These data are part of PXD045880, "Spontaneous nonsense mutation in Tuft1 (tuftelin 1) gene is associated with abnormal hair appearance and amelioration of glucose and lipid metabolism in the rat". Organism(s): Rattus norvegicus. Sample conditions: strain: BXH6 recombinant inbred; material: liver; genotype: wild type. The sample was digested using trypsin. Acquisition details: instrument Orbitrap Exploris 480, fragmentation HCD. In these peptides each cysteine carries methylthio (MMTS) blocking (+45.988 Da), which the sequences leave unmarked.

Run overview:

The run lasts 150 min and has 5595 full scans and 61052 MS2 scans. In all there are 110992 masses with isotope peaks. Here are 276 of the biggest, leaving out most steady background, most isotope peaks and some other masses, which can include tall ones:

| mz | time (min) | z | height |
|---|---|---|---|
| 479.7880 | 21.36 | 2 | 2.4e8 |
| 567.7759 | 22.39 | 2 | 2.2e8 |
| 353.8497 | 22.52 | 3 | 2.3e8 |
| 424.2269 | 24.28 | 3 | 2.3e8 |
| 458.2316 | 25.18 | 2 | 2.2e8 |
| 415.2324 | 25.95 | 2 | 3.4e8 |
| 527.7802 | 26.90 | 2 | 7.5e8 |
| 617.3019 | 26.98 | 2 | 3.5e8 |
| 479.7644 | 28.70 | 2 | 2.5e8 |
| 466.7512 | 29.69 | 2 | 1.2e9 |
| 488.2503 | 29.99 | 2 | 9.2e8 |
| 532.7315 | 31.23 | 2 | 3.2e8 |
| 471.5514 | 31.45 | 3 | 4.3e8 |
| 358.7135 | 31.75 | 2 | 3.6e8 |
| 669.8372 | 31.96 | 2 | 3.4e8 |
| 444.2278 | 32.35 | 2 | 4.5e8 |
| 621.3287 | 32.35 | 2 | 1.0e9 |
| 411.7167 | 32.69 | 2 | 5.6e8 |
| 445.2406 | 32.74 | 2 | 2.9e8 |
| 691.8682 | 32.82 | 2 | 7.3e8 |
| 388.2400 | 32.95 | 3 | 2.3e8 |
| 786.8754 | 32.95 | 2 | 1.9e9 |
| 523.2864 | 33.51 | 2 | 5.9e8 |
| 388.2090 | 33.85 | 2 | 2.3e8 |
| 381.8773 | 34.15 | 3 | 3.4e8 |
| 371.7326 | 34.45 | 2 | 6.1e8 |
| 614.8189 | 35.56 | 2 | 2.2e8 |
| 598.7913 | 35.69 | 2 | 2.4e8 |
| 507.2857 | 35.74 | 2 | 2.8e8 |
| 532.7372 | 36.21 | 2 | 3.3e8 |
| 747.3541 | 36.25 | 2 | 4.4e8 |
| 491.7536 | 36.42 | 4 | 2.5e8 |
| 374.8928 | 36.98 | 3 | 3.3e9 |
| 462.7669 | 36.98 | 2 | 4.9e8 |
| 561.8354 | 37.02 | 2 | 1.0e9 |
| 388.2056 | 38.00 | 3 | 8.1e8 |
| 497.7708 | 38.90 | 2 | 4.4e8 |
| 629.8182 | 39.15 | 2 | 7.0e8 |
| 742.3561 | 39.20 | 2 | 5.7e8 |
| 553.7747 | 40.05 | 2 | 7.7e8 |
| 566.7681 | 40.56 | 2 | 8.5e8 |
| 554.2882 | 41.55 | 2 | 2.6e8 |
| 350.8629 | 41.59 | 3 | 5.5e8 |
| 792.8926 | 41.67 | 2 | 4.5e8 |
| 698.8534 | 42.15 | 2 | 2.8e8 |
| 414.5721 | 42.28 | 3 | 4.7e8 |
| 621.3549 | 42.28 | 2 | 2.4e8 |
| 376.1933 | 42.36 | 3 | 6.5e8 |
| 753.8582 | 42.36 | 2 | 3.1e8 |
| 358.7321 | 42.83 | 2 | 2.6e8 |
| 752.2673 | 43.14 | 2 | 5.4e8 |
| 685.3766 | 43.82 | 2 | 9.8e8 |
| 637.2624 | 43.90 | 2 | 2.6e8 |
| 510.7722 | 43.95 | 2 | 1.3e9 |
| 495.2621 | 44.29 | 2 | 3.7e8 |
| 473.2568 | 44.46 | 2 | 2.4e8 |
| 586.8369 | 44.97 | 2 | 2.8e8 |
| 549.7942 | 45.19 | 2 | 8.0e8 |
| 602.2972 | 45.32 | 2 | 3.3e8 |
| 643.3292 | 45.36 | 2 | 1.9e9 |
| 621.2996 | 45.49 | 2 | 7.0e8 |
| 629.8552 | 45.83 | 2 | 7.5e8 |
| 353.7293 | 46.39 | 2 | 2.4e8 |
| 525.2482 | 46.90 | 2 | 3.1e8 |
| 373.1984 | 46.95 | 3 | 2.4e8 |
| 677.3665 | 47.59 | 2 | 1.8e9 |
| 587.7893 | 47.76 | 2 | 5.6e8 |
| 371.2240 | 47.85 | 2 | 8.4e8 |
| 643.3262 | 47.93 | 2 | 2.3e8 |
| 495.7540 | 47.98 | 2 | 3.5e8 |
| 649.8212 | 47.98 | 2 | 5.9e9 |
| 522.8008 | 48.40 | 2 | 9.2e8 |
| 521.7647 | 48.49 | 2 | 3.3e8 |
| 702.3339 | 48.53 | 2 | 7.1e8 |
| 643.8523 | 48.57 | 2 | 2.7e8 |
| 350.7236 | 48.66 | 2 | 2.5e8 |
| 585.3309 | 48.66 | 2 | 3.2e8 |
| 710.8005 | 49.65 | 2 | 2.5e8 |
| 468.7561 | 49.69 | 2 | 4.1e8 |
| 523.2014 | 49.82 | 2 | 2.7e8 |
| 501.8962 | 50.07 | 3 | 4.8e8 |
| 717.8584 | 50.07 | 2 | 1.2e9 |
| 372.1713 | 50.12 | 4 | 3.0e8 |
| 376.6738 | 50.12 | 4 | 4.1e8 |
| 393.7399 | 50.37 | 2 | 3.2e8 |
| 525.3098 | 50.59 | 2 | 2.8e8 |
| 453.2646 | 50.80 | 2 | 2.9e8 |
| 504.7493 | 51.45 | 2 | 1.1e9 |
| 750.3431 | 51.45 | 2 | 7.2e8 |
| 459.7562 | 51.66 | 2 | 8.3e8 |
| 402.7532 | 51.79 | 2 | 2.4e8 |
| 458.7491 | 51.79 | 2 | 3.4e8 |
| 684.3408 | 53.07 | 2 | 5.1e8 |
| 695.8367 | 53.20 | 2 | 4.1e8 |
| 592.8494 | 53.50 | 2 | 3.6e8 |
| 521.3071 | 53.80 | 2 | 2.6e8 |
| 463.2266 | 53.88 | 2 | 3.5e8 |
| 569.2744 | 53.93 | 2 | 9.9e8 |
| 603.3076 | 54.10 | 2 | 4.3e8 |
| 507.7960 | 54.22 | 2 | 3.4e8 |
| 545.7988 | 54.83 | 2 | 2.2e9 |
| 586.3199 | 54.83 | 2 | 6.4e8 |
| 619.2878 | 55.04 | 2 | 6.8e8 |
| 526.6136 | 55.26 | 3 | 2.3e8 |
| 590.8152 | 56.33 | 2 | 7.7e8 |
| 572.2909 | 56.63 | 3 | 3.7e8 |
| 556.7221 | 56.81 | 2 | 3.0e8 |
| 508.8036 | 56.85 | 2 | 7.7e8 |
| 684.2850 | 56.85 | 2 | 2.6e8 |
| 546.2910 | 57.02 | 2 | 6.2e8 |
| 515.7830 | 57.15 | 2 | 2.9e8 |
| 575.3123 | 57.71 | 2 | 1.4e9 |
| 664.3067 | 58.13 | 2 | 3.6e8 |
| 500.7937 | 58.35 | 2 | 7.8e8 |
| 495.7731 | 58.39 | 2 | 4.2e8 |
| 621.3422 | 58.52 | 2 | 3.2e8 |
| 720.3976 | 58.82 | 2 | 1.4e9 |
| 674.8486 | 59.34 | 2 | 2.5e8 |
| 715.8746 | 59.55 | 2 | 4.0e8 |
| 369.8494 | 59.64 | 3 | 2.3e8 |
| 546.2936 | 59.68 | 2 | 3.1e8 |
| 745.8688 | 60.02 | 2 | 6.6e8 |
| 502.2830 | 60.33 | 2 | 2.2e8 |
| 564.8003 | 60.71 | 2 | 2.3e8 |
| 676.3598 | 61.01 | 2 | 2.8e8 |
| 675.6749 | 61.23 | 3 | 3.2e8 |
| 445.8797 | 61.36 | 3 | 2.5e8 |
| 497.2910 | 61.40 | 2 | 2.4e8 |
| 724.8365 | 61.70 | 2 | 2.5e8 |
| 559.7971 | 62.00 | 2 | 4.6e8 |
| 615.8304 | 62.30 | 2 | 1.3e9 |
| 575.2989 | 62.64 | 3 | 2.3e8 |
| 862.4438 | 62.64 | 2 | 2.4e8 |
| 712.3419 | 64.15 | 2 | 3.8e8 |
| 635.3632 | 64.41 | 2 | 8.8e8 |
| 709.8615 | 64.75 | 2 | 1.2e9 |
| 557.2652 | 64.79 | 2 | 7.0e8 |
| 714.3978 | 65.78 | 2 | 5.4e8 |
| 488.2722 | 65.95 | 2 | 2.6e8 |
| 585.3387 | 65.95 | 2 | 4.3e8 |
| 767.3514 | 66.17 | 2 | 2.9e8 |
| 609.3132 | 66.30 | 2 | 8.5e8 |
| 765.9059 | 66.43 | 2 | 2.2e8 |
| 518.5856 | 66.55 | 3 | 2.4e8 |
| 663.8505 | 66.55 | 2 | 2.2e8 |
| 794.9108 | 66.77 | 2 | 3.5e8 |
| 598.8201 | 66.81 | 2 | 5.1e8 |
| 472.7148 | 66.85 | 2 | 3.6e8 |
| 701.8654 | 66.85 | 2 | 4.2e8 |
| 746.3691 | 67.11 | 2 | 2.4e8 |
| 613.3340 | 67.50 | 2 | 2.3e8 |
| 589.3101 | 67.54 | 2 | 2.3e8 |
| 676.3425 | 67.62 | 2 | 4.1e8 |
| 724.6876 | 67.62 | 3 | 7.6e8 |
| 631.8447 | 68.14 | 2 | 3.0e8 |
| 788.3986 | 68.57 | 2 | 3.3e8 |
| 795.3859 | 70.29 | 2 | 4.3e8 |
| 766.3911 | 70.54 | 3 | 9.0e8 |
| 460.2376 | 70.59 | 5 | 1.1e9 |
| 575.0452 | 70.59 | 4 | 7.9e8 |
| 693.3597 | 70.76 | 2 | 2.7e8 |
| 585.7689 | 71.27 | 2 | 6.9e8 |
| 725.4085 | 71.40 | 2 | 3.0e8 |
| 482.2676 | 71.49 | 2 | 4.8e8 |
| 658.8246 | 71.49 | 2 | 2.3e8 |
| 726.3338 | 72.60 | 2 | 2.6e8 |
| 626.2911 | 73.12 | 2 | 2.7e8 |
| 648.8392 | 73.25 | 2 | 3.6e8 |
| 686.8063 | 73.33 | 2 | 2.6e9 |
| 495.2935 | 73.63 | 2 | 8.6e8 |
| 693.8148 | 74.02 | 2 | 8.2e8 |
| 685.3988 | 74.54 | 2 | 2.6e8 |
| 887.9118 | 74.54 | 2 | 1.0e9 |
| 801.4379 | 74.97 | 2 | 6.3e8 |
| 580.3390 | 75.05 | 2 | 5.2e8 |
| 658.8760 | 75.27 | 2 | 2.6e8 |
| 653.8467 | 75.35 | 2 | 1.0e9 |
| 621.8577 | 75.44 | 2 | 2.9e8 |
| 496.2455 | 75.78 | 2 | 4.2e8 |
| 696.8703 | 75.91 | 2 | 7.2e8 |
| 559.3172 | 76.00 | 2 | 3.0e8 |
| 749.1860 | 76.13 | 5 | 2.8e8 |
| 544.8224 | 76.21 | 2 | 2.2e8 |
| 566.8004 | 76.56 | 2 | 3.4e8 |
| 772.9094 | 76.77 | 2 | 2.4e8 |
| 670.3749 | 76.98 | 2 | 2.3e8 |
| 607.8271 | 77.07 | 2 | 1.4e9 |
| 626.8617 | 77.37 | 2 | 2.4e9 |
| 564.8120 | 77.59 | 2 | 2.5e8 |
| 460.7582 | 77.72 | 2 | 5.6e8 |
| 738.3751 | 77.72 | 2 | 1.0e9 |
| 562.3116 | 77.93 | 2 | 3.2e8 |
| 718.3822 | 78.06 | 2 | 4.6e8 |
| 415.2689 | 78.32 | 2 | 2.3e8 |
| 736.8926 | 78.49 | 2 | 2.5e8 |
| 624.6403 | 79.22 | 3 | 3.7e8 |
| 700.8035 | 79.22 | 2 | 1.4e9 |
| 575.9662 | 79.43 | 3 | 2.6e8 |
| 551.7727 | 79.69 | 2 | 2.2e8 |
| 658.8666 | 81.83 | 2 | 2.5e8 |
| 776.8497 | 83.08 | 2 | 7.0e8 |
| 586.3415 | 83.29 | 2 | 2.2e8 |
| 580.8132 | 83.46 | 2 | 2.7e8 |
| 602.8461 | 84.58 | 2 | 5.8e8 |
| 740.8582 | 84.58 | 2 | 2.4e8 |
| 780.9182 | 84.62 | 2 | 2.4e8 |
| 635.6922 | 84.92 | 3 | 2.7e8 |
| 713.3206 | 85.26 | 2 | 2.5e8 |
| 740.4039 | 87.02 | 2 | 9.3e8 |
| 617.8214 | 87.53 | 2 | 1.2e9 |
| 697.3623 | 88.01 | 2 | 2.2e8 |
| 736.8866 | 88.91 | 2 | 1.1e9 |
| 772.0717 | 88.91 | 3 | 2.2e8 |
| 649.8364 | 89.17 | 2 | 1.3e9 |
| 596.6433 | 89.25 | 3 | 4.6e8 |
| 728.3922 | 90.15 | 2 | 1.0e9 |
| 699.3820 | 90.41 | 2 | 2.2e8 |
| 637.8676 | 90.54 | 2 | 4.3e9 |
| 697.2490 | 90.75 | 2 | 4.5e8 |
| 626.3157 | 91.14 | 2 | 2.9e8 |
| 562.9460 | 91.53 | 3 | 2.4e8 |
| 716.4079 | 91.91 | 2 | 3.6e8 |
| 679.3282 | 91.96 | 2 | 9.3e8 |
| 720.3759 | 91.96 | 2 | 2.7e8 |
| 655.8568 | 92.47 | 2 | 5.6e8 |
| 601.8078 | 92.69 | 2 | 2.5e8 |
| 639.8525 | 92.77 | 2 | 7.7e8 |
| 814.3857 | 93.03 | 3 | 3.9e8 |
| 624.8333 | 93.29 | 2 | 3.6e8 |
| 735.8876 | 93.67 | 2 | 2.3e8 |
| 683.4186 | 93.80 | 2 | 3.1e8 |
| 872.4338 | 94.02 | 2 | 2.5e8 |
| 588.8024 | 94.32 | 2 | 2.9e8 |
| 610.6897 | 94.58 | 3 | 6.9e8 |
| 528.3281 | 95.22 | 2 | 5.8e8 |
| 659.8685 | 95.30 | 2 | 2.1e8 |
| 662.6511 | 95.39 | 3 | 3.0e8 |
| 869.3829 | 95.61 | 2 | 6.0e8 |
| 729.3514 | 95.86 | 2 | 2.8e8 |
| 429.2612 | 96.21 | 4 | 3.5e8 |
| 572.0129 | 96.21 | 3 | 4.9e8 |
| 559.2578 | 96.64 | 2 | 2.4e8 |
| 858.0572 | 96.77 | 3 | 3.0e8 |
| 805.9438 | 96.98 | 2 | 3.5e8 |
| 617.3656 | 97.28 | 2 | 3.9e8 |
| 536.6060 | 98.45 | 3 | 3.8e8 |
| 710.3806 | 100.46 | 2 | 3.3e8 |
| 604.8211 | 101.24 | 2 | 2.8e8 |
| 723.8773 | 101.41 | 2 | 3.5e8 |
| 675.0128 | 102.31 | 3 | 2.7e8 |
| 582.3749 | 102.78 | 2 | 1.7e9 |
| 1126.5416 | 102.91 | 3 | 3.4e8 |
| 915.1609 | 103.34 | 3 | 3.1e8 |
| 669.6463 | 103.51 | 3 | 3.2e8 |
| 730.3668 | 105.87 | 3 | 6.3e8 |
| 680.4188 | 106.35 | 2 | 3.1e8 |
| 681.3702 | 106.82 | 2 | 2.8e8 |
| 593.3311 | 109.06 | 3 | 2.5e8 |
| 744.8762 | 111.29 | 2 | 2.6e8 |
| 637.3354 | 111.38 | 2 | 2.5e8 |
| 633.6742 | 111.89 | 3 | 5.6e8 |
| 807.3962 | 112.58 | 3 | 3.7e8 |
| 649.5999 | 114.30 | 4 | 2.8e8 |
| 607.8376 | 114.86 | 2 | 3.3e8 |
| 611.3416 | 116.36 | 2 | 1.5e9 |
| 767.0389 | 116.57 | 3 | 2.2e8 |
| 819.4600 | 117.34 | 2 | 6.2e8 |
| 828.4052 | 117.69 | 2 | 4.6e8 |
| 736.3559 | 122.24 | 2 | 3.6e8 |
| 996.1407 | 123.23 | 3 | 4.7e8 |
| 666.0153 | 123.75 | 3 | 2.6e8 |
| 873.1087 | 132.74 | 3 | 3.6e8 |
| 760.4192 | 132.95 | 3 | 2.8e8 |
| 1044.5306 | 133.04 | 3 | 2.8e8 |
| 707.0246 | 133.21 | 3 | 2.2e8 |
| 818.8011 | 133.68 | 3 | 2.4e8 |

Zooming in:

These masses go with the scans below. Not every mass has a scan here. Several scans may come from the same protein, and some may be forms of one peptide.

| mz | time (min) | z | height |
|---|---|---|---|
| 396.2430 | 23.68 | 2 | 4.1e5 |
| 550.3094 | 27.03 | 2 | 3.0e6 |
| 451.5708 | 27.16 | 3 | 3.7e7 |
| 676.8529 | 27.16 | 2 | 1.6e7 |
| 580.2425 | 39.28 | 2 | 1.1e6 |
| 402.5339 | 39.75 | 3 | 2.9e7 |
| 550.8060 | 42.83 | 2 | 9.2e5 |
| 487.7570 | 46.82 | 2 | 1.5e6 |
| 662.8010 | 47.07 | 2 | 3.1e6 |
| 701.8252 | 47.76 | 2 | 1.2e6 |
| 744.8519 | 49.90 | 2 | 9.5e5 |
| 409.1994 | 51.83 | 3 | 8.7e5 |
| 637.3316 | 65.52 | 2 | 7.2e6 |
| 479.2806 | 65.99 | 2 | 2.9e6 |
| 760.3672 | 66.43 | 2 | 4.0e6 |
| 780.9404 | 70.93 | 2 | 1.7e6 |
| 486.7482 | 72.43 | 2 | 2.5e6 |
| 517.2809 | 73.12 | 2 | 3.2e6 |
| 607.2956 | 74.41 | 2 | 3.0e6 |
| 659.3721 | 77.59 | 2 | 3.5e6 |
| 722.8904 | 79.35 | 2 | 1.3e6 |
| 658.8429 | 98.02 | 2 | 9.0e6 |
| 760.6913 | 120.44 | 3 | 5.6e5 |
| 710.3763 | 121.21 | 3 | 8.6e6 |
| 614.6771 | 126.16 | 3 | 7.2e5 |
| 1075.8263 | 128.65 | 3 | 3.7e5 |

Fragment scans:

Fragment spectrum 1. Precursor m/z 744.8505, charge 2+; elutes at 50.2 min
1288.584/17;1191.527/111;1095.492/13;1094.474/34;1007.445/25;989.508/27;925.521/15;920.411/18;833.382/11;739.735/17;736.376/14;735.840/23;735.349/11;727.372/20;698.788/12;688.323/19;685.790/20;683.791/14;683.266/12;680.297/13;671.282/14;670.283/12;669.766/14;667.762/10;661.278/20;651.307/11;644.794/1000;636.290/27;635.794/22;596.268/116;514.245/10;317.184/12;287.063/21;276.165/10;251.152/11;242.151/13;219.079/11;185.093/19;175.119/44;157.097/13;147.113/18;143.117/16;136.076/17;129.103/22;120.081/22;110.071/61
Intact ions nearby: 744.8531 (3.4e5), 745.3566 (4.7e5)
Proposed peptide: LSPPSSSSSSFSYR
Probability: 99%
From: Emd protein (Emd, A0A0G2KAZ3)
Peak assignments:
  120.081 imm. F
  136.076 imm. Y
  157.097 internal SP-CO
  175.119 y1+
  185.093 internal SP
  596.268 y11++
  635.794 y12-H2O++
  636.290 y12-H2O++ 13C
  644.794 y12++
  735.840 precursor-H2O++
  833.382 y7+
  920.411 y8+
  1007.445 y9+
  1094.474 y10+
  1191.527 y11+
  1288.584 y12+

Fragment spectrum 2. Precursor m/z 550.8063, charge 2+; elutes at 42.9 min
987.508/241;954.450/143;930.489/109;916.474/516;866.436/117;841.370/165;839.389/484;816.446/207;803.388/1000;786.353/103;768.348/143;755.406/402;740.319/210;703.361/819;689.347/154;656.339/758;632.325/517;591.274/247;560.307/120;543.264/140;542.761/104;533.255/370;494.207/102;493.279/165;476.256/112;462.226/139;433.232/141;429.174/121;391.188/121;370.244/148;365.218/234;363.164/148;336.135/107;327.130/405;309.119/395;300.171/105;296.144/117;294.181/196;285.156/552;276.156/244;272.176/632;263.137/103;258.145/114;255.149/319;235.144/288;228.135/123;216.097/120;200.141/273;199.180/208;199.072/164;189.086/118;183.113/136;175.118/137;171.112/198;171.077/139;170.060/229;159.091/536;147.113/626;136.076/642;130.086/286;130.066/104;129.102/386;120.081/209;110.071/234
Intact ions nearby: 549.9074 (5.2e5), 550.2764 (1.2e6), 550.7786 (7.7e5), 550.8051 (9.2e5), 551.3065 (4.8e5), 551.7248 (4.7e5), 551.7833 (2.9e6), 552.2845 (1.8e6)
Proposed peptide: LGNLAVAADEK
Probability: 90%
From: Alsin (Als2, P0C5Y8)
Peak assignments:
  129.102 y1-H2O+
  130.086 y1-NH3+
  147.113 y1+
  171.112 b2+
  258.145 y2-H2O+
  276.156 y2+
  285.156 b3+
  533.255 y5+
  632.325 y6+
  703.361 y7+
  816.446 y8+
  930.489 y9+
  987.508 y10+
Probable co-eluting peptide: WLNENAVEK [z=2] - b2+ 300.171, y5+ 560.307, y6+ 689.347, y7+ 803.388, y8+ 916.474

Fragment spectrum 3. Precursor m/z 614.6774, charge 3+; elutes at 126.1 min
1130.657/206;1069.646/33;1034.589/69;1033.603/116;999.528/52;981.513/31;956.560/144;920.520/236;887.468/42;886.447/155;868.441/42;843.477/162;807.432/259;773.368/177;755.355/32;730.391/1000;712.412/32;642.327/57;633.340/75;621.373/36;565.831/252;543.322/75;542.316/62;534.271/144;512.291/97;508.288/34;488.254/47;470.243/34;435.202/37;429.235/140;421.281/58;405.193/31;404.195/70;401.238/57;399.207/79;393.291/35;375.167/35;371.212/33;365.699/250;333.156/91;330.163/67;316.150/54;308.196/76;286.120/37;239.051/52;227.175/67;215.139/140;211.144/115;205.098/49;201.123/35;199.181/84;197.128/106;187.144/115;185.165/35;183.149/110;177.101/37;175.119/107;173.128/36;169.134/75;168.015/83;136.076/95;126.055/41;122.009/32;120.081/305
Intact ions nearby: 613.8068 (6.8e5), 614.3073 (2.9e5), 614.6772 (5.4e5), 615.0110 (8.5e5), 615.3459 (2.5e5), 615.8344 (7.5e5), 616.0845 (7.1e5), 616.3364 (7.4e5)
Proposed peptide: ITMAAPGMILLPVVMER
Probability: 99%
From: Sidoreflexin (Sfxn2, A6JHN0)
Peak assignments:
  175.119 y1+
  183.149 internal LP-CO
  187.144 a2+
  197.128 b2-H2O+
  199.181 internal IL-CO
  211.144 internal LP
  215.139 b2+
  227.175 internal IL
  286.120 internal PGM
  365.699 y6++
  375.167 internal TMAA
  399.207 b4-H2O+
  435.202 y3+
  470.243 b5-H2O+
  488.254 b5+
  512.291 internal PGMIL
  534.271 y4+
  633.340 y5+
  642.327 b7+
  730.391 y6+
  755.355 b8-H2O+
  773.368 b8+
  843.477 y7+
  868.441 b9-H2O+
  886.447 b9+
  956.560 y8+
  999.528 b10+
  1069.646 y9+

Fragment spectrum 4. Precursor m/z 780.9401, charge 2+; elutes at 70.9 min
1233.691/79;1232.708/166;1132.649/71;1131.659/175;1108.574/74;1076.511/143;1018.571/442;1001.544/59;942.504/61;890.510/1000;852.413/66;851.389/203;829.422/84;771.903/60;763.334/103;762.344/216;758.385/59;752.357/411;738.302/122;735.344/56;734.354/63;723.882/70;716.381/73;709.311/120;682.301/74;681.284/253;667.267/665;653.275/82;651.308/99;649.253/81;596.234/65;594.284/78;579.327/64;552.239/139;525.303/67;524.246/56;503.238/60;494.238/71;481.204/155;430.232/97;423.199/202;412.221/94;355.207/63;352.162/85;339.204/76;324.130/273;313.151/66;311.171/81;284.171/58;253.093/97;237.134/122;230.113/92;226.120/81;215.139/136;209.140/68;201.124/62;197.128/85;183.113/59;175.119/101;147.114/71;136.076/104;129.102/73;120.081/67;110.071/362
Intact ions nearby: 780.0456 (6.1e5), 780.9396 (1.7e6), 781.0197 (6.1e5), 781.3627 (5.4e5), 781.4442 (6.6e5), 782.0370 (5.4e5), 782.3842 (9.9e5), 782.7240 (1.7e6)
Proposed peptide: VTQTLQPTLYQIR
Probability: 99%
From: Protein flightless-1 homolog (Flii, Q5RKI5)
Peak assignments:
  136.076 imm. Y
  175.119 y1+
  183.113 b2-H2O+
  201.124 b2+
  311.171 b3-H2O+
  339.204 internal LQP
  412.221 b4-H2O+
  430.232 b4+
  525.303 b5-H2O+
  579.327 y4+
  890.510 y7+
  1001.544 y8-NH3+
  1018.571 y8+
  1131.659 y9+
  1232.708 y10+

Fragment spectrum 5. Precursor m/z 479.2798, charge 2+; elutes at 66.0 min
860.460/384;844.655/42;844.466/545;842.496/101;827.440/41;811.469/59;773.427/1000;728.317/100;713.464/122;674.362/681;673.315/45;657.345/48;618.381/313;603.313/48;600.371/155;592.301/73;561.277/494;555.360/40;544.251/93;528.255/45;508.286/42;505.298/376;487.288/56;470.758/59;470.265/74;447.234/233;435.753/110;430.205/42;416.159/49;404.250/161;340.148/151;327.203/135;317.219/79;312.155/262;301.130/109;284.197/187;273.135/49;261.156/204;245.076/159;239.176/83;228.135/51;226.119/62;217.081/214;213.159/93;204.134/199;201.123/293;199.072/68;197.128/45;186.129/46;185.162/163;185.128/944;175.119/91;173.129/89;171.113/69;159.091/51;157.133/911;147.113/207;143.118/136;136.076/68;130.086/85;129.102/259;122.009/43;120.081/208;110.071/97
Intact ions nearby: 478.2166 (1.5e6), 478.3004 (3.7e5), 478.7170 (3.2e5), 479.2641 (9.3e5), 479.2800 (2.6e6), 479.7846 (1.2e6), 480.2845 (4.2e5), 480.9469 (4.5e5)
Proposed peptide: LAVLNWNK
Probability: 99%
From: Spermidine/spermine N1-acetyltransferase family member 2 (Sat2, A0A0G2K1J8)
Peak assignments:
  129.102 y1-H2O+
  130.086 y1-NH3+
  143.118 internal AV-CO
  147.113 y1+
  157.133 a2+
  159.091 imm. W
  171.113 internal AV
  185.128 b2+
  213.159 internal VL
  228.135 internal LN
  261.156 y2+
  273.135 internal NW-CO
  284.197 b3+
  301.130 internal NW
  327.203 internal VLN
  430.205 y3-NH3+
  447.234 y3+
  528.255 internal LNWN
  544.251 y4-NH3+
  561.277 y4+
  674.362 y5+
  773.427 y6+
  827.440 y7-NH3+
  844.466 y7+

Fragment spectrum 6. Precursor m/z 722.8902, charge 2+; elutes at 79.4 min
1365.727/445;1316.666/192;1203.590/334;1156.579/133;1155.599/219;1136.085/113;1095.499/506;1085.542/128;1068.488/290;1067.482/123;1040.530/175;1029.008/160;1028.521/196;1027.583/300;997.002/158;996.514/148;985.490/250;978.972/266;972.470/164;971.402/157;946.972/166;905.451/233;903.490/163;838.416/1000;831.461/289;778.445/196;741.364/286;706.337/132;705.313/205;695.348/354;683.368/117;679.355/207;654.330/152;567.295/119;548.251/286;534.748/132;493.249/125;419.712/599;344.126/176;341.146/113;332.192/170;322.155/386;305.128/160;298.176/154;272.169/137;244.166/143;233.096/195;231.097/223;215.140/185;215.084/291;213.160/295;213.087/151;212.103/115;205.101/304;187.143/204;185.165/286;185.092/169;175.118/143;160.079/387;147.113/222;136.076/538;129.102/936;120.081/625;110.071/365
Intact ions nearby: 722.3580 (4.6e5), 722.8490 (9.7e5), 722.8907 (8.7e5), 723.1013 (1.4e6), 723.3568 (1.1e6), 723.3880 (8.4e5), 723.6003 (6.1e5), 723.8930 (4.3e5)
Proposed peptide: KLYCIYVAIGQK
Probability: 90%
From: ATP synthase F(1) complex subunit alpha, mitochondrial (Atp5f1a, P15999)
Peak assignments:
  129.102 y1-H2O+
  136.076 imm. Y
  147.113 y1+
  332.192 y3+
  778.445 y7+
  1040.530 y9+
  1203.590 y10+
  1316.666 y11+

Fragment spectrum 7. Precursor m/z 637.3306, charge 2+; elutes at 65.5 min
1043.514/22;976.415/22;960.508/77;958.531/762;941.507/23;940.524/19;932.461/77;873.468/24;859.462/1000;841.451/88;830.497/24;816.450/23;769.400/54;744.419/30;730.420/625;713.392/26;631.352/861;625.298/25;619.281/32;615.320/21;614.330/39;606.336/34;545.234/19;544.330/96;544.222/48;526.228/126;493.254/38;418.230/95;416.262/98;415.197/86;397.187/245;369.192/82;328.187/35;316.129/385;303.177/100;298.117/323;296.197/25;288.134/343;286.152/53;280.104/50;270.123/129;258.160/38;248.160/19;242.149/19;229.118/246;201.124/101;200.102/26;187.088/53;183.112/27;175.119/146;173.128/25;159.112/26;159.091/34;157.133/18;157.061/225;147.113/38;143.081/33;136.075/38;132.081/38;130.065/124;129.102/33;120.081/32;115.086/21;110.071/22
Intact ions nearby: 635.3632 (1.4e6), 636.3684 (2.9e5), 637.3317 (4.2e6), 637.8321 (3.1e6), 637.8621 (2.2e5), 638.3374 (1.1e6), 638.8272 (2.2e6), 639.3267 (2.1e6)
Proposed peptide: EWVEVSQLQR
Probability: 99%
From: Cytochrome P450 family 8 subfamily B member 1 (Cyp8b1, G3V8J2)
Peak assignments:
  159.091 imm. W
  175.119 y1+
  201.124 internal VE-CO
  229.118 internal VE
  242.149 internal QL
  286.152 y2-NH3+
  288.134 a2+
  298.117 b2-H2O+
  303.177 y2+
  316.129 b2+
  328.187 internal VEV
  397.187 b3-H2O+
  415.197 b3+
  416.262 y3+
  526.228 b4-H2O+
  614.330 y5-NH3+
  625.298 b5-H2O+
  631.352 y5+
  713.392 y6-NH3+
  730.420 y6+
  841.451 y7-H2O+
  859.462 y7+
  940.524 y8-H2O+
  941.507 y8-NH3+
  958.531 y8+

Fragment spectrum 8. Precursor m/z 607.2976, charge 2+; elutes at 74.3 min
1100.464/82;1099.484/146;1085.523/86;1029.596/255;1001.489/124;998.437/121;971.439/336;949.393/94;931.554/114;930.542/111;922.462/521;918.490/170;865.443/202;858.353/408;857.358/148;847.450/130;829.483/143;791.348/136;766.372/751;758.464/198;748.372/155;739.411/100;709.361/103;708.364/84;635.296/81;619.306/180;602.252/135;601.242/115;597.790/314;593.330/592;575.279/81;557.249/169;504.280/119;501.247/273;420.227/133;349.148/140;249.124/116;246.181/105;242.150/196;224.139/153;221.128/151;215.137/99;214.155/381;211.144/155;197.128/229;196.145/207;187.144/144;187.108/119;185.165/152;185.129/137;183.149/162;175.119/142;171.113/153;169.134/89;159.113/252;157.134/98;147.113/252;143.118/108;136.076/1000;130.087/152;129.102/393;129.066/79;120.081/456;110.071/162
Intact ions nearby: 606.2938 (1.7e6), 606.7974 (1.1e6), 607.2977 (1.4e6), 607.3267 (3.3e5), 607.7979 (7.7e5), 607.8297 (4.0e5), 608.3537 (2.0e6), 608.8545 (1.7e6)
Proposed peptide: AGYGVFDDITR
Probability: 99%
From: Alsin (Als2, P0C5Y8)
Peak assignments:
  120.081 imm. F
  129.066 b2+
  136.076 imm. Y
  175.119 y1+
  349.148 b4+
  504.280 y4+
  619.306 y5+
  748.372 y6-H2O+
  766.372 y6+
  865.443 y7+
  922.462 y8+
  1085.523 y9+

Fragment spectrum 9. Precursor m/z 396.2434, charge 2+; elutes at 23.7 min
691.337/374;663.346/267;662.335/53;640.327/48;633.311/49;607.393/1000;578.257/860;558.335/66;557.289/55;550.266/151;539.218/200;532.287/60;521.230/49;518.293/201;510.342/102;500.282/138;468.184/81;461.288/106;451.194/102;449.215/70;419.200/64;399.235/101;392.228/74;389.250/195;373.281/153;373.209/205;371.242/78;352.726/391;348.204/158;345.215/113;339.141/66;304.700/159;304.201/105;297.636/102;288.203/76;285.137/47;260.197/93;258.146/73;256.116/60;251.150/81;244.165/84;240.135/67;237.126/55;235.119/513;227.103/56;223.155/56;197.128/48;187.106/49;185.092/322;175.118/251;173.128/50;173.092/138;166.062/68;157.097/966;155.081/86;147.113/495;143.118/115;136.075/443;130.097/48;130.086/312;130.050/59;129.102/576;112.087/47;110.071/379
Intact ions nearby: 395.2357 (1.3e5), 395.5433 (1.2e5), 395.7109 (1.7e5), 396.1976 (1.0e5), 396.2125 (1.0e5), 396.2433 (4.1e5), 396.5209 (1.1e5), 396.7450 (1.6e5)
Proposed peptide: SPPHLIK
Probability: 99%
From: Polypeptide N-acetylgalactosaminyltransferase (Galnt2, D3ZFD2)
Peak assignments:
  110.071 imm. H
  129.102 y1-H2O+
  130.086 y1-NH3+
  147.113 y1+
  157.097 a2+
  185.092 b2+
  260.197 y2+
  304.201 y5++
  348.204 internal PHL
  352.726 y6++
  373.281 y3+
  419.200 b4+
  461.288 internal PHLI
  510.342 y4+
  532.287 b5+
  607.393 y5+

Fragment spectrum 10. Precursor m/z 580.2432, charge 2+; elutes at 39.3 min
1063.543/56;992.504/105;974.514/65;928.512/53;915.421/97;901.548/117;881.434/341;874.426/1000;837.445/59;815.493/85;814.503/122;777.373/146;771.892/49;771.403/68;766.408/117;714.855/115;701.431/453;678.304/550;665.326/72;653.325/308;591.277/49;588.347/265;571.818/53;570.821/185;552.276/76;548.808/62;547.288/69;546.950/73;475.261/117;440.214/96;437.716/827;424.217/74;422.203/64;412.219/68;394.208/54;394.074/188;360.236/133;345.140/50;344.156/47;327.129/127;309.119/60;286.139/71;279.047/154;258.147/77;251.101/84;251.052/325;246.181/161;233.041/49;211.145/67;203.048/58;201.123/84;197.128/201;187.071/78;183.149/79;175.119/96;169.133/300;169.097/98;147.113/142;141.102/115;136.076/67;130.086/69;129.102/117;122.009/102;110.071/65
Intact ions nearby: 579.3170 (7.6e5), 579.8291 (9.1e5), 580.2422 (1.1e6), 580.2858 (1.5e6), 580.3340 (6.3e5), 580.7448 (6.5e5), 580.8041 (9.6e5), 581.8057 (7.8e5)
Proposed peptide: CEDITQNYK
Probability: 99%
From: Protein 4.2 (Epb42, A6HPL9)
Peak assignments:
  122.009 a1+
  129.102 y1-H2O+
  130.086 y1-NH3+
  136.076 imm. Y
  147.113 y1+
  251.052 a2+
  279.047 b2+
  344.156 internal TQN
  394.074 b3+
  424.217 y3+
  552.276 y4+
  653.325 y5+
  766.408 y6+
  881.434 y7+
Probable co-eluting peptide: DGIPVSSEAER [z=2] - y1+ 175.119, b3+ 286.139, y5+ 591.277, y6+ 678.304, y7+ 777.373, y8+ 874.426

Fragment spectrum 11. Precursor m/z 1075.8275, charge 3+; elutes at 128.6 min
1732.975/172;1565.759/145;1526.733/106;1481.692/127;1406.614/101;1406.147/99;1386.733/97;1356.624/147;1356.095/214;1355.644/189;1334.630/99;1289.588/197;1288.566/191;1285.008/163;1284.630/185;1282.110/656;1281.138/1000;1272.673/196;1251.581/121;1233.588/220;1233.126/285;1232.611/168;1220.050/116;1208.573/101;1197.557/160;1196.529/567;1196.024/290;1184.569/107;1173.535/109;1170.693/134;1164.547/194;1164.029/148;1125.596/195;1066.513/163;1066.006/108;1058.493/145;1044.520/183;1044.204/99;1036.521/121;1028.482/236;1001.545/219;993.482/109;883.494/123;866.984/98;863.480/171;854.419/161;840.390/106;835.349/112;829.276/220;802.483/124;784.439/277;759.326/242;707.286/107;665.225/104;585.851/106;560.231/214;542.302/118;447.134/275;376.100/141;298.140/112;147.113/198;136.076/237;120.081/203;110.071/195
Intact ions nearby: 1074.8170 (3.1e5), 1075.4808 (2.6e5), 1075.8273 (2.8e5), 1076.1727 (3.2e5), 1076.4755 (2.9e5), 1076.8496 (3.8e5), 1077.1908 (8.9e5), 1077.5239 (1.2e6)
Proposed peptide: LGEDTCPPSCEPGDPLHLFLEVPSSQPLR
Probability: 90%
From: Protein 4.2 (Epb42, A6HPL9)
Peak assignments:
  110.071 imm. H
  120.081 imm. F
  376.100 internal CEP
  665.225 b6+
  784.439 y7+
  866.984 y15++
  883.494 y8+
  1001.545 y18++
  1232.611 y22++
  1272.673 y11+
  1281.138 y23++
  1355.644 y24++
  1406.147 y25++
  1732.975 y15+

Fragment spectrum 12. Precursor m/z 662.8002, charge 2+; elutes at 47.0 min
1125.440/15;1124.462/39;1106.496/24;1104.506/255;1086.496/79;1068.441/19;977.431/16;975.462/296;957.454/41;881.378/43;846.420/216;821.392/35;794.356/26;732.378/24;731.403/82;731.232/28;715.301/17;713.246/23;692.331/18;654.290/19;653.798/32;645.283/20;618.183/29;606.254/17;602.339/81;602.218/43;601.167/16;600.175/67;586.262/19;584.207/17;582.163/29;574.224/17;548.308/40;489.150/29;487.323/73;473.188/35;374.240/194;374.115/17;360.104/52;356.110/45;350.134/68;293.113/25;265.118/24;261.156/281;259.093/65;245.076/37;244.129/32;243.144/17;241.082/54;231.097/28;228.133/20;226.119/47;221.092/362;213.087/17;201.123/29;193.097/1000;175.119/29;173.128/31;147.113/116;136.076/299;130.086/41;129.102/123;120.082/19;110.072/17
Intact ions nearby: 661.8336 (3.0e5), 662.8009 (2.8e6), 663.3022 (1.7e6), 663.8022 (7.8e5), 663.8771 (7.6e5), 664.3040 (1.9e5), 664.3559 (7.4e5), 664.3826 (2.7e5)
Proposed peptide: GYEEDEDIINK
Probability: 99%
From: Torsin-1A (Tor1a, Q68G38)
Peak assignments:
  129.102 y1-H2O+
  130.086 y1-NH3+
  136.076 imm. Y
  147.113 y1+
  193.097 a2+
  221.092 b2+
  228.133 internal IN
  231.097 internal EE-CO
  241.082 internal EE-H2O
  243.144 y2-H2O+
  244.129 y2-NH3+
  245.076 internal ED
  259.093 internal EE
  261.156 y2+
  265.118 internal YE-CO
  293.113 internal YE
  350.134 b3+
  360.104 internal DED
  374.240 y3+
  473.188 internal DEDI
  487.323 y4+
  489.150 internal EDED
  653.798 precursor-H2O++
  654.290 precursor-NH3++
  846.420 y7+
  957.454 y8-H2O+
  975.462 y8+
  1086.496 y9-H2O+
  1104.506 y9+

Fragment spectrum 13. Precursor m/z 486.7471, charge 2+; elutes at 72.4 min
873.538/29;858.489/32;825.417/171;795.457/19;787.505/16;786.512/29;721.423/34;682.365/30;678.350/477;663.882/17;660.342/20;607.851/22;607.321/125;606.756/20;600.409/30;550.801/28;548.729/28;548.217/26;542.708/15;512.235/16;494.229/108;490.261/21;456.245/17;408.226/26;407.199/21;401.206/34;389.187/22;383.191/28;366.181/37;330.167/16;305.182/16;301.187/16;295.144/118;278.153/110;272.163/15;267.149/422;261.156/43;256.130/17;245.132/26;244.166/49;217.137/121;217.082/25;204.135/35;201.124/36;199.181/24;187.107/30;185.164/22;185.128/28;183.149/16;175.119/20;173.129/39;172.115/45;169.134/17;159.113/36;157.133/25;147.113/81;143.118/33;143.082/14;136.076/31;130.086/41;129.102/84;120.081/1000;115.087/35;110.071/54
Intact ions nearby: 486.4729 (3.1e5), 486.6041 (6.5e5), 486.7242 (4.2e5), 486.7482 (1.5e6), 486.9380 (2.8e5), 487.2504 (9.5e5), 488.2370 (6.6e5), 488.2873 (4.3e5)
Proposed peptide: FFALSEMK
Probability: 99%
From: Cytochrome P450 family 8 subfamily B member 1 (Cyp8b1, G3V8J2)
Peak assignments:
  120.081 imm. F
  129.102 y1-H2O+
  130.086 y1-NH3+
  147.113 y1+
  157.133 internal AL-CO
  173.129 internal LS-CO
  185.128 internal AL
  201.124 internal LS
  217.082 internal SE
  267.149 a2+
  278.153 y2+
  295.144 b2+
  330.167 internal LSE
  366.181 b3+
  389.187 y3-H2O+
  401.206 internal ALSE
  407.199 y3+
  494.229 y4+
  660.342 y6-H2O+
  678.350 y6+
  825.417 y7+

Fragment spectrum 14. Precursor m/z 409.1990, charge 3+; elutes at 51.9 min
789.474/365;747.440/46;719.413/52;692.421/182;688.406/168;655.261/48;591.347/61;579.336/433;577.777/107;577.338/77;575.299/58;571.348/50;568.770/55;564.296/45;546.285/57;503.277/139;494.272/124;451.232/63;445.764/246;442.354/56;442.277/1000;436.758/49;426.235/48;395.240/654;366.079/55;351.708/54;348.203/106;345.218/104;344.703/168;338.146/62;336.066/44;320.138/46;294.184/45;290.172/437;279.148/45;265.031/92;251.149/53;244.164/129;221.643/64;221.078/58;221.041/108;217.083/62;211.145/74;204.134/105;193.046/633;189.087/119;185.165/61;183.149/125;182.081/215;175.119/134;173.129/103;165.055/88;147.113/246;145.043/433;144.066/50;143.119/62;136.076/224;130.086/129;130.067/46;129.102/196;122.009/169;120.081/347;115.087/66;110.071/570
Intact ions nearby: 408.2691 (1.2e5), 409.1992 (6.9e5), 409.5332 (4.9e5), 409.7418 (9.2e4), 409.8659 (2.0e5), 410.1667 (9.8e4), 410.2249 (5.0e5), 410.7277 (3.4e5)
Proposed peptide: ACDTPLHPLGR
Probability: 99%
From: Alsin (Als2, P0C5Y8)
Peak assignments:
  110.071 imm. H
  175.119 y1+
  183.149 internal PL-CO
  189.087 internal DT-CO
  193.046 a2+
  211.145 internal PL
  217.083 internal DT
  221.041 b2+
  221.643 y4++
  251.149 internal LH
  265.031 internal CD
  290.172 y5++
  336.066 b3+
  348.203 internal PLH
  366.079 internal CDT
  395.240 y7++
  436.758 y8-H2O++
  442.277 y4+
  445.764 y8++
  494.272 y9-H2O++
  503.277 y9++
  568.770 y10-H2O++
  577.777 y10++
  579.336 y5+
  692.421 y6+
  789.474 y7+

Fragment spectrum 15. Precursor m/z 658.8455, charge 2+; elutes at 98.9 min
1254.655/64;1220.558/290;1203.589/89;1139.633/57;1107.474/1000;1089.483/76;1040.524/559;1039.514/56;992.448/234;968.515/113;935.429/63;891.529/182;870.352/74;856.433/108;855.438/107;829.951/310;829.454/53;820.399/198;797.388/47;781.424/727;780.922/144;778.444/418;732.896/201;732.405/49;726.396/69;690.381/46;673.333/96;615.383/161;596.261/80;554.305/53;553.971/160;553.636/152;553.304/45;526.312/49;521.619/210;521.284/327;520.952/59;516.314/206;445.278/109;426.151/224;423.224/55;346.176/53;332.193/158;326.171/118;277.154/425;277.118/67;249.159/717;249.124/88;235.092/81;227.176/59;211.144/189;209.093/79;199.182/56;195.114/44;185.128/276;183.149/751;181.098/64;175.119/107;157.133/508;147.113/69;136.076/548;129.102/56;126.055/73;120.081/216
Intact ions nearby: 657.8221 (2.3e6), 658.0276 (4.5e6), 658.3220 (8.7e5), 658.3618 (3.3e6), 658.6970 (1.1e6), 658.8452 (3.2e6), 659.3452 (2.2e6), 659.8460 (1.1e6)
Against scan 6, this peptide measures about 128.09 Da lighter. Shared peaks include scan 6's y1+, y3+, y7+, y9+ and y10+.
Proposed peptide: LYCIYVAIGQK
Probability: 99%
From: ATP synthase F(1) complex subunit alpha, mitochondrial (Atp5f1a, P15999)
Peak assignments:
  129.102 y1-H2O+
  136.076 imm. Y
  147.113 y1+
  249.159 a2+
  277.154 b2+
  332.193 y3+
  426.151 b3+
  445.278 y4+
  516.314 y5+
  615.383 y6+
  778.444 y7+
  891.529 y8+
  1040.524 y9+
  1203.589 y10+

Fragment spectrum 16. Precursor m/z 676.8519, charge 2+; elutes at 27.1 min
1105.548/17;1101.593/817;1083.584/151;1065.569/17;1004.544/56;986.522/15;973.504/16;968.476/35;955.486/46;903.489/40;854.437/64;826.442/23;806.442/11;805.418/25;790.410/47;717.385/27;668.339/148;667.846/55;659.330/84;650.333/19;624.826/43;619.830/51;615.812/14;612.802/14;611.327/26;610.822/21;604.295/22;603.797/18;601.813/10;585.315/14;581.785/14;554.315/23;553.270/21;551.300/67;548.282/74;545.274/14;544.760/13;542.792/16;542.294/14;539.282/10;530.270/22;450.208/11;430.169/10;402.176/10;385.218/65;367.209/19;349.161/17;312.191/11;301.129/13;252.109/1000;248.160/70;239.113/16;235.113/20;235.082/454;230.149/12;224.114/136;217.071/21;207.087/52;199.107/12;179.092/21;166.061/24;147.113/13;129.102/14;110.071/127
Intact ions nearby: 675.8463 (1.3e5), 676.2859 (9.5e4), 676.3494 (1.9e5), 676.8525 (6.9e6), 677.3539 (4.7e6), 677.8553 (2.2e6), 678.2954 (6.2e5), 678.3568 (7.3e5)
Proposed peptide: NHPTLIEYHTK
Probability: 99%
From: Apolipoprotein A-I (Apoa1, P04639)
Peak assignments:
  110.071 imm. H
  129.102 y1-H2O+
  147.113 y1+
  199.107 internal PT
  224.114 a2+
  230.149 y2-H2O+
  235.082 b2-NH3+
  239.113 internal HT
  248.160 y2+
  252.109 b2+
  301.129 internal YH
  312.191 internal PTL
  349.161 b3+
  367.209 y3-H2O+
  385.218 y3+
  402.176 internal YHT
  430.169 internal EYH
  450.208 b4+
  530.270 y4-H2O+
  542.294 y9-H2O++
  542.792 y9-NH3++
  544.760 b9-NH3++
  548.282 y4+
  551.300 y9++
  553.270 b9++
  554.315 internal PTLIE
  603.797 b10++
  604.295 b10++ 13C
  610.822 y10-H2O++
  611.327 y10-H2O++ 13C
  619.830 y10++
  667.846 precursor-H2O++
  668.339 precursor-NH3++
  717.385 internal PTLIEY
  790.410 y6+
  805.418 b7+
  903.489 y7+
  968.476 b8+
  986.522 y8-H2O+
  1004.544 y8+
  1083.584 y9-H2O+
  1101.593 y9+
  1105.548 b9+

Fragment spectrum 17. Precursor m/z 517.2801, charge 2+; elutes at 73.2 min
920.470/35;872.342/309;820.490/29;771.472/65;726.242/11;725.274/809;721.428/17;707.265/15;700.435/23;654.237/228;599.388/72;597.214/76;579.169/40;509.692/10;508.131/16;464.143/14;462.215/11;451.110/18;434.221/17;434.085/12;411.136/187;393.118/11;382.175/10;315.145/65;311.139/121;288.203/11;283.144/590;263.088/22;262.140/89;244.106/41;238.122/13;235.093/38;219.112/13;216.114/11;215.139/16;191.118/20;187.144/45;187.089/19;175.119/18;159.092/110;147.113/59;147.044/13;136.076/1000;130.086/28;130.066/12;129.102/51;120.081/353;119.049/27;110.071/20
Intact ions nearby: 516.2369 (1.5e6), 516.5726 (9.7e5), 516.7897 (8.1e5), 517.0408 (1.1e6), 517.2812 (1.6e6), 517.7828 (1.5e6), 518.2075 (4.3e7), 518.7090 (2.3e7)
Proposed peptide: LCATPTLLR
Probability: 90%
From: Cytochrome P450 family 8 subfamily B member 1 (Cyp8b1, G3V8J2)
Peak assignments:
  175.119 y1+
  235.093 a2+
  263.088 b2+
  288.203 y2+
  599.388 y5+
  700.435 y6+
  771.472 y7+
  920.470 y8+
Probable co-eluting peptide: YFAGWCDK [z=2] - y1+ 147.113, y2+ 262.140, b2+ 311.139, b3+ 382.175, y3+ 411.136, y4+ 597.214, y5+ 654.237, y6+ 725.274, y7+ 872.342

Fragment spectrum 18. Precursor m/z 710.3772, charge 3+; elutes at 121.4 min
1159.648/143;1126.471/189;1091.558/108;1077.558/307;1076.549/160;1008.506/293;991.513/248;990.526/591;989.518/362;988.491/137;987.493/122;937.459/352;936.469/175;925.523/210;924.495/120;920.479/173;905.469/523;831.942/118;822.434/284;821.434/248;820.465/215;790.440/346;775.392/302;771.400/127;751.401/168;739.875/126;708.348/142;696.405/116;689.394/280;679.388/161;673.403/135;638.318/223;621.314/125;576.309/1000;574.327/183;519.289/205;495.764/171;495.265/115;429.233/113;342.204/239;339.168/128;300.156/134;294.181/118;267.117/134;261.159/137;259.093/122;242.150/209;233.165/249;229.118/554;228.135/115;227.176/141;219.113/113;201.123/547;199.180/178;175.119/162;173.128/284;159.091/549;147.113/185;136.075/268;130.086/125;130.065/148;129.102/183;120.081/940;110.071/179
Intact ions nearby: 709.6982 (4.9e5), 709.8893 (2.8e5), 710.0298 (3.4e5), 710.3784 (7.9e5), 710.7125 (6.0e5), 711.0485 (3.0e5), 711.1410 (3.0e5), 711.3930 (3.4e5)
Proposed peptide: QLNLNLLDNWDTLGSTVGR
Probability: 99%
From: Apolipoprotein A-I (Apoa1, P04639)
Peak assignments:
  159.091 imm. W
  175.119 y1+
  242.150 b2+
  339.168 b3-NH3+
  342.204 internal LLD
  519.289 y5+
  576.309 y6+
  689.394 y7+
  696.405 b6+
  708.348 y13-H2O++
  790.440 y8+
  905.469 y9+

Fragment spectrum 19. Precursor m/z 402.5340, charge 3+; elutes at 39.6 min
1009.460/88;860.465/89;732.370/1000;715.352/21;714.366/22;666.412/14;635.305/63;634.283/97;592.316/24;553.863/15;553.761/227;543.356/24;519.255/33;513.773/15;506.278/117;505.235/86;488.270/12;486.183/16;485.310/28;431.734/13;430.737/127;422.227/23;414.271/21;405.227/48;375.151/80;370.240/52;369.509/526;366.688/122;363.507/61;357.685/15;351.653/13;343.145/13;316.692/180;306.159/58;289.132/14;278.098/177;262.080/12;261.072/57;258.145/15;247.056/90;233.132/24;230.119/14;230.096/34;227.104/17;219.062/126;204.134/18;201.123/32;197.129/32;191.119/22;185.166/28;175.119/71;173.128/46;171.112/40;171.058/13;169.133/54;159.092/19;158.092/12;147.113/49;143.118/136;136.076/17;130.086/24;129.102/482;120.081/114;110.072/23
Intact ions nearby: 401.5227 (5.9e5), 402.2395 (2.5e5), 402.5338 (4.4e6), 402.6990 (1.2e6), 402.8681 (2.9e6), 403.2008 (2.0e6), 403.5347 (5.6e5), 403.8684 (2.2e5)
Proposed peptide: VPCKPETVMR
Probability: 99%
From: Serine beta-lactamase-like protein LACTB, mitochondrial (Lactb, D3ZFJ6)
Peak assignments:
  158.092 y1-NH3+
  169.133 a2+
  173.128 internal TV-CO
  175.119 y1+
  197.129 b2+
  201.123 internal TV
  219.062 internal PC-CO
  227.104 internal PE
  247.056 internal PC
  278.098 internal CK
  289.132 y2-NH3+
  306.159 y2+
  357.685 y6-H2O++
  366.688 y6++
  369.509 y9+++
  375.151 internal PCK
  405.227 y3+
  422.227 y7-NH3++
  430.737 y7++
  505.235 y8++
  506.278 y4+
  553.761 y9++
  714.366 y6-H2O+
  732.370 y6+
  860.465 y7+
  1009.460 y8+

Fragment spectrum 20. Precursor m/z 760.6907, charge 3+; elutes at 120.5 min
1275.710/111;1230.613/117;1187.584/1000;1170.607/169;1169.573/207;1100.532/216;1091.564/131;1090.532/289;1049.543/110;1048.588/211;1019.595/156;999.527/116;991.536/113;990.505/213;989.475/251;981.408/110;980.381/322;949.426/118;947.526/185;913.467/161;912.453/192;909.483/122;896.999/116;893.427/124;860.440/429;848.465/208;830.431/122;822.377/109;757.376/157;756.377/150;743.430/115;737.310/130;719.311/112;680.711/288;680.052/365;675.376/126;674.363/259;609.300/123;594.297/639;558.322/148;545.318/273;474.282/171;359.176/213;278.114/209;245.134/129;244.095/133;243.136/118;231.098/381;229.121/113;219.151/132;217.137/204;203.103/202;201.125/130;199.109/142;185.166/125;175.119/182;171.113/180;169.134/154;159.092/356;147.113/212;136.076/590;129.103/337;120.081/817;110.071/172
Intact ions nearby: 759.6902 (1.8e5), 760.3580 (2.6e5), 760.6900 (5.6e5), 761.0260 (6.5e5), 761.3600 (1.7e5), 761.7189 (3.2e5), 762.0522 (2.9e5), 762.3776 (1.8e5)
Proposed peptide: TEVDYEAGDIPTEWEAWIR
Probability: 99%
From: RGD1560158 (Predicted), isoform CRA_b (Ndufaf2, A6I5J8)
Peak assignments:
  136.076 imm. Y
  159.092 imm. W
  171.113 internal PT-CO
  175.119 y1+
  199.109 internal PT
  203.103 a2+
  231.098 b2+
  244.095 internal AGD
  474.282 y3+
  545.318 y4+
  594.297 y9++
  674.363 y5+
  860.440 y6+
  980.381 b9+
  989.475 y7+
  1090.532 y8+
  1169.573 y9-H2O+
  1187.584 y9+

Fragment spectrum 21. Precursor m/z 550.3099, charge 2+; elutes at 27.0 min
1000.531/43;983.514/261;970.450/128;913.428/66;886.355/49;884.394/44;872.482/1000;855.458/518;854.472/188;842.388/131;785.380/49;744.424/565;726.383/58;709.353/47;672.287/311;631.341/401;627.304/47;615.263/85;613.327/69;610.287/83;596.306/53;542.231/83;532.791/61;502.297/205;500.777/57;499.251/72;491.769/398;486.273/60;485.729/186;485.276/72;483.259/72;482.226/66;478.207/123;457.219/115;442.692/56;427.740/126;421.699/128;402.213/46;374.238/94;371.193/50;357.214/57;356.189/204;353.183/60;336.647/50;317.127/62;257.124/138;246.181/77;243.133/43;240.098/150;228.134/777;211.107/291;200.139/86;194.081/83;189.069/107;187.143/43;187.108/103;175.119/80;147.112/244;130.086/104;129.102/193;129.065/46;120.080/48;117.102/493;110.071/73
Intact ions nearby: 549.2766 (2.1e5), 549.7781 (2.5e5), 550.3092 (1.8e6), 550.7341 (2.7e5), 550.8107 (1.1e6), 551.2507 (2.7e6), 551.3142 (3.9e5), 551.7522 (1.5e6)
Proposed peptide: VQQLEQQVK
Probability: 99%
From: Elastin microfibril interfacer 1 (Emilin1, A0A8I6AGS7)
Peak assignments:
  129.102 y1-H2O+
  130.086 y1-NH3+
  147.112 y1+
  200.139 a2+
  211.107 b2-NH3+
  228.134 b2+
  243.133 internal LE
  246.181 y2+
  257.124 internal QQ
  353.183 internal QLE-H2O
  356.189 b3+
  357.214 y3-NH3+
  371.193 internal QLE
  374.238 y3+
  427.740 y7-H2O++
  491.769 y8-H2O++
  499.251 internal QQLE
  500.777 y8++
  502.297 y4+
  613.327 y5-H2O+
  631.341 y5+
  709.353 b6-NH3+
  726.383 b6+
  744.424 y6+
  854.472 y7-H2O+
  855.458 y7-NH3+
  872.482 y7+
  983.514 y8-NH3+
Probable co-eluting peptide: MGAGLGHGMDR [z=2] - y1+ 175.119, b2+ 189.069, b4+ 317.127, y4+ 478.207, y5+ 615.263, y6+ 672.287, y8+ 842.388, y9+ 913.428, y10+ 970.450

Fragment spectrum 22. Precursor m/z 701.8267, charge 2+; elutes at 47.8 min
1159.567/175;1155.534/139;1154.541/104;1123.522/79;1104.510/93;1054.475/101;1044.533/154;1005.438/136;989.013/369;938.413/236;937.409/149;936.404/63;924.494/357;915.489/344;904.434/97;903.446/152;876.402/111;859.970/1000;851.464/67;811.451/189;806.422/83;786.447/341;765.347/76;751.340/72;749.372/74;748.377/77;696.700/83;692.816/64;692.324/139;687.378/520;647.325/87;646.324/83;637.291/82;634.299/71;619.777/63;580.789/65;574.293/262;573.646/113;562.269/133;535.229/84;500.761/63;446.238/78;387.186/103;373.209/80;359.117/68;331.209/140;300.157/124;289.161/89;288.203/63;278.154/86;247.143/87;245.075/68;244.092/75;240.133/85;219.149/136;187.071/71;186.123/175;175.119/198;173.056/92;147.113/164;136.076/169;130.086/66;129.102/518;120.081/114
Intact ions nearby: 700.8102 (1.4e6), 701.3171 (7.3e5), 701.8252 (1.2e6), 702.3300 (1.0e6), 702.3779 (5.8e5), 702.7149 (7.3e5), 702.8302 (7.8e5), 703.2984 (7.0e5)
Proposed peptide: GDADEEVIQDGVR
Probability: 99%
From: Iron-sulfur cluster assembly 1 homolog, mitochondrial (Isca1, Q80W96)
Peak assignments:
  173.056 b2+
  175.119 y1+
  244.092 b3+
  331.209 y3+
  359.117 b4+
  446.238 y4+
  574.293 y5+
  687.378 y6+
  692.816 precursor-H2O++
  786.447 y7+
  915.489 y8+
  1044.533 y9+
  1159.567 y10+
Probable co-eluting peptide: ADIVENQVMDNR [z=2] - b2+ 187.071, y2+ 289.161, b3+ 300.157, y4+ 535.229, y5+ 634.299, y7+ 876.402, y8+ 1005.438, y9+ 1104.510

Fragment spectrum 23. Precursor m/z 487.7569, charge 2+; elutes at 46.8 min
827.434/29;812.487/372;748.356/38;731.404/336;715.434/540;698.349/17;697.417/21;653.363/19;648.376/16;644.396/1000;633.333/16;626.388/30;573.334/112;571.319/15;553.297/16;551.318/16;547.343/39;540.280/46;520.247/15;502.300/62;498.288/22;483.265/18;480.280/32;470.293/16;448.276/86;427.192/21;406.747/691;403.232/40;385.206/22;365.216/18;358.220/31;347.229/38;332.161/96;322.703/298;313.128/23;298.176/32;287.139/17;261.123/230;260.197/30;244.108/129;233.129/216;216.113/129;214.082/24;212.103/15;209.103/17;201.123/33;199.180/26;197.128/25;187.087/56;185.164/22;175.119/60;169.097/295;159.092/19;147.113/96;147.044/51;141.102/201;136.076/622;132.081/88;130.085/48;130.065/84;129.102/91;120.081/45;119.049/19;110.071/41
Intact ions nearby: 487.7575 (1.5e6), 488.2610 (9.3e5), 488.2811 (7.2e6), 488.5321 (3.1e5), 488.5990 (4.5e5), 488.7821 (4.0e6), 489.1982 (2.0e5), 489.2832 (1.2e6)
Proposed peptide: GWSAAVVER
Probability: 90%
From: Protein 4.2 (Epb42, A6HPL9)
Peak assignments:
  159.092 imm. W
  175.119 y1+
  216.113 a2+
  244.108 b2+
  287.139 y2-NH3+
  313.128 b3-H2O+
  403.232 y3+
  502.300 y4+
  573.334 y5+
  731.404 y7+

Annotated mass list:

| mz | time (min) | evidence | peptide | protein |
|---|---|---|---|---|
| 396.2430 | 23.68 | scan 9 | SPPHLIK | Galnt2 |
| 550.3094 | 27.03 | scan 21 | VQQLEQQVK | Emilin1 |
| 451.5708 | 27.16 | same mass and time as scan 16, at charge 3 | NHPTLIEYHTK | Apoa1 |
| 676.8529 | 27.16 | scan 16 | NHPTLIEYHTK | Apoa1 |
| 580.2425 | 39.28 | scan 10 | CEDITQNYK | Epb42 |
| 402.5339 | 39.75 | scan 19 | VPCKPETVMR | Lactb |
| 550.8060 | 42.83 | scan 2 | LGNLAVAADEK | Als2 |
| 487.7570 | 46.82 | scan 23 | GWSAAVVER | Epb42 |
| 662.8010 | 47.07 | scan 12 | GYEEDEDIINK | Tor1a |
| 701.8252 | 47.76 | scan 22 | GDADEEVIQDGVR | Isca1 |
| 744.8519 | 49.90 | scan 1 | LSPPSSSSSSFSYR | Emd |
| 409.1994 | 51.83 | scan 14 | ACDTPLHPLGR | Als2 |
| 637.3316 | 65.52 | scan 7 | EWVEVSQLQR | Cyp8b1 |
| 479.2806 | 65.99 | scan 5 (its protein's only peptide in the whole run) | LAVLNWNK | Sat2 (rests on one peptide) |
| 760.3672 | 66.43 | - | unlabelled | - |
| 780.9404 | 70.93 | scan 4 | VTQTLQPTLYQIR | Flii |
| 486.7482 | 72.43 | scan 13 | FFALSEMK | Cyp8b1 |
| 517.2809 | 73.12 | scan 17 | LCATPTLLR | Cyp8b1 |
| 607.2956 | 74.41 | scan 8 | AGYGVFDDITR | Als2 |
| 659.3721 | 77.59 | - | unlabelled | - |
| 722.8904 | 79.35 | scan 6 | KLYCIYVAIGQK | Atp5f1a |
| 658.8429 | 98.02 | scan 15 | LYCIYVAIGQK | Atp5f1a |
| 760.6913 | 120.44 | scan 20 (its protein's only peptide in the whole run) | TEVDYEAGDIPTEWEAWIR | Ndufaf2 (rests on one peptide) |
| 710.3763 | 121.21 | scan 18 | QLNLNLLDNWDTLGSTVGR | Apoa1 |
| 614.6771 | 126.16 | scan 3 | ITMAAPGMILLPVVMER | Sfxn2 |
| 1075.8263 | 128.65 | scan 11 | LGEDTCPPSCEPGDPLHLFLEVPSSQPLR | Epb42 |

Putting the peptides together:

- Scans 2, 8 and 14: 3 peptides of Alsin (Als2, P0C5Y8). These scans cover residues 1155-1165, 1276-1286 and 1369-1379 of its 1651 residues.
- Scans 6 and 15: 2 peptides of ATP synthase F(1) complex subunit alpha, mitochondrial (Atp5f1a, P15999). These scans cover residues 241-252 of its 553 residues.
- Scans 7, 13 and 17: 3 peptides of Cytochrome P450 family 8 subfamily B member 1 (Cyp8b1, G3V8J2). These scans cover residues 223-232, 348-356 and 442-449 of its 551 residues.
- Scans 10, 11 and 23: 3 peptides of Protein 4.2 (Epb42, A6HPL9). These scans cover residues 89-97, 428-436 and 458-486 of its 689 residues.
- Scans 16 and 18: 2 peptides of Apolipoprotein A-I (Apoa1, P04639). These scans cover residues 64-82 and 202-212 of its 259 residues.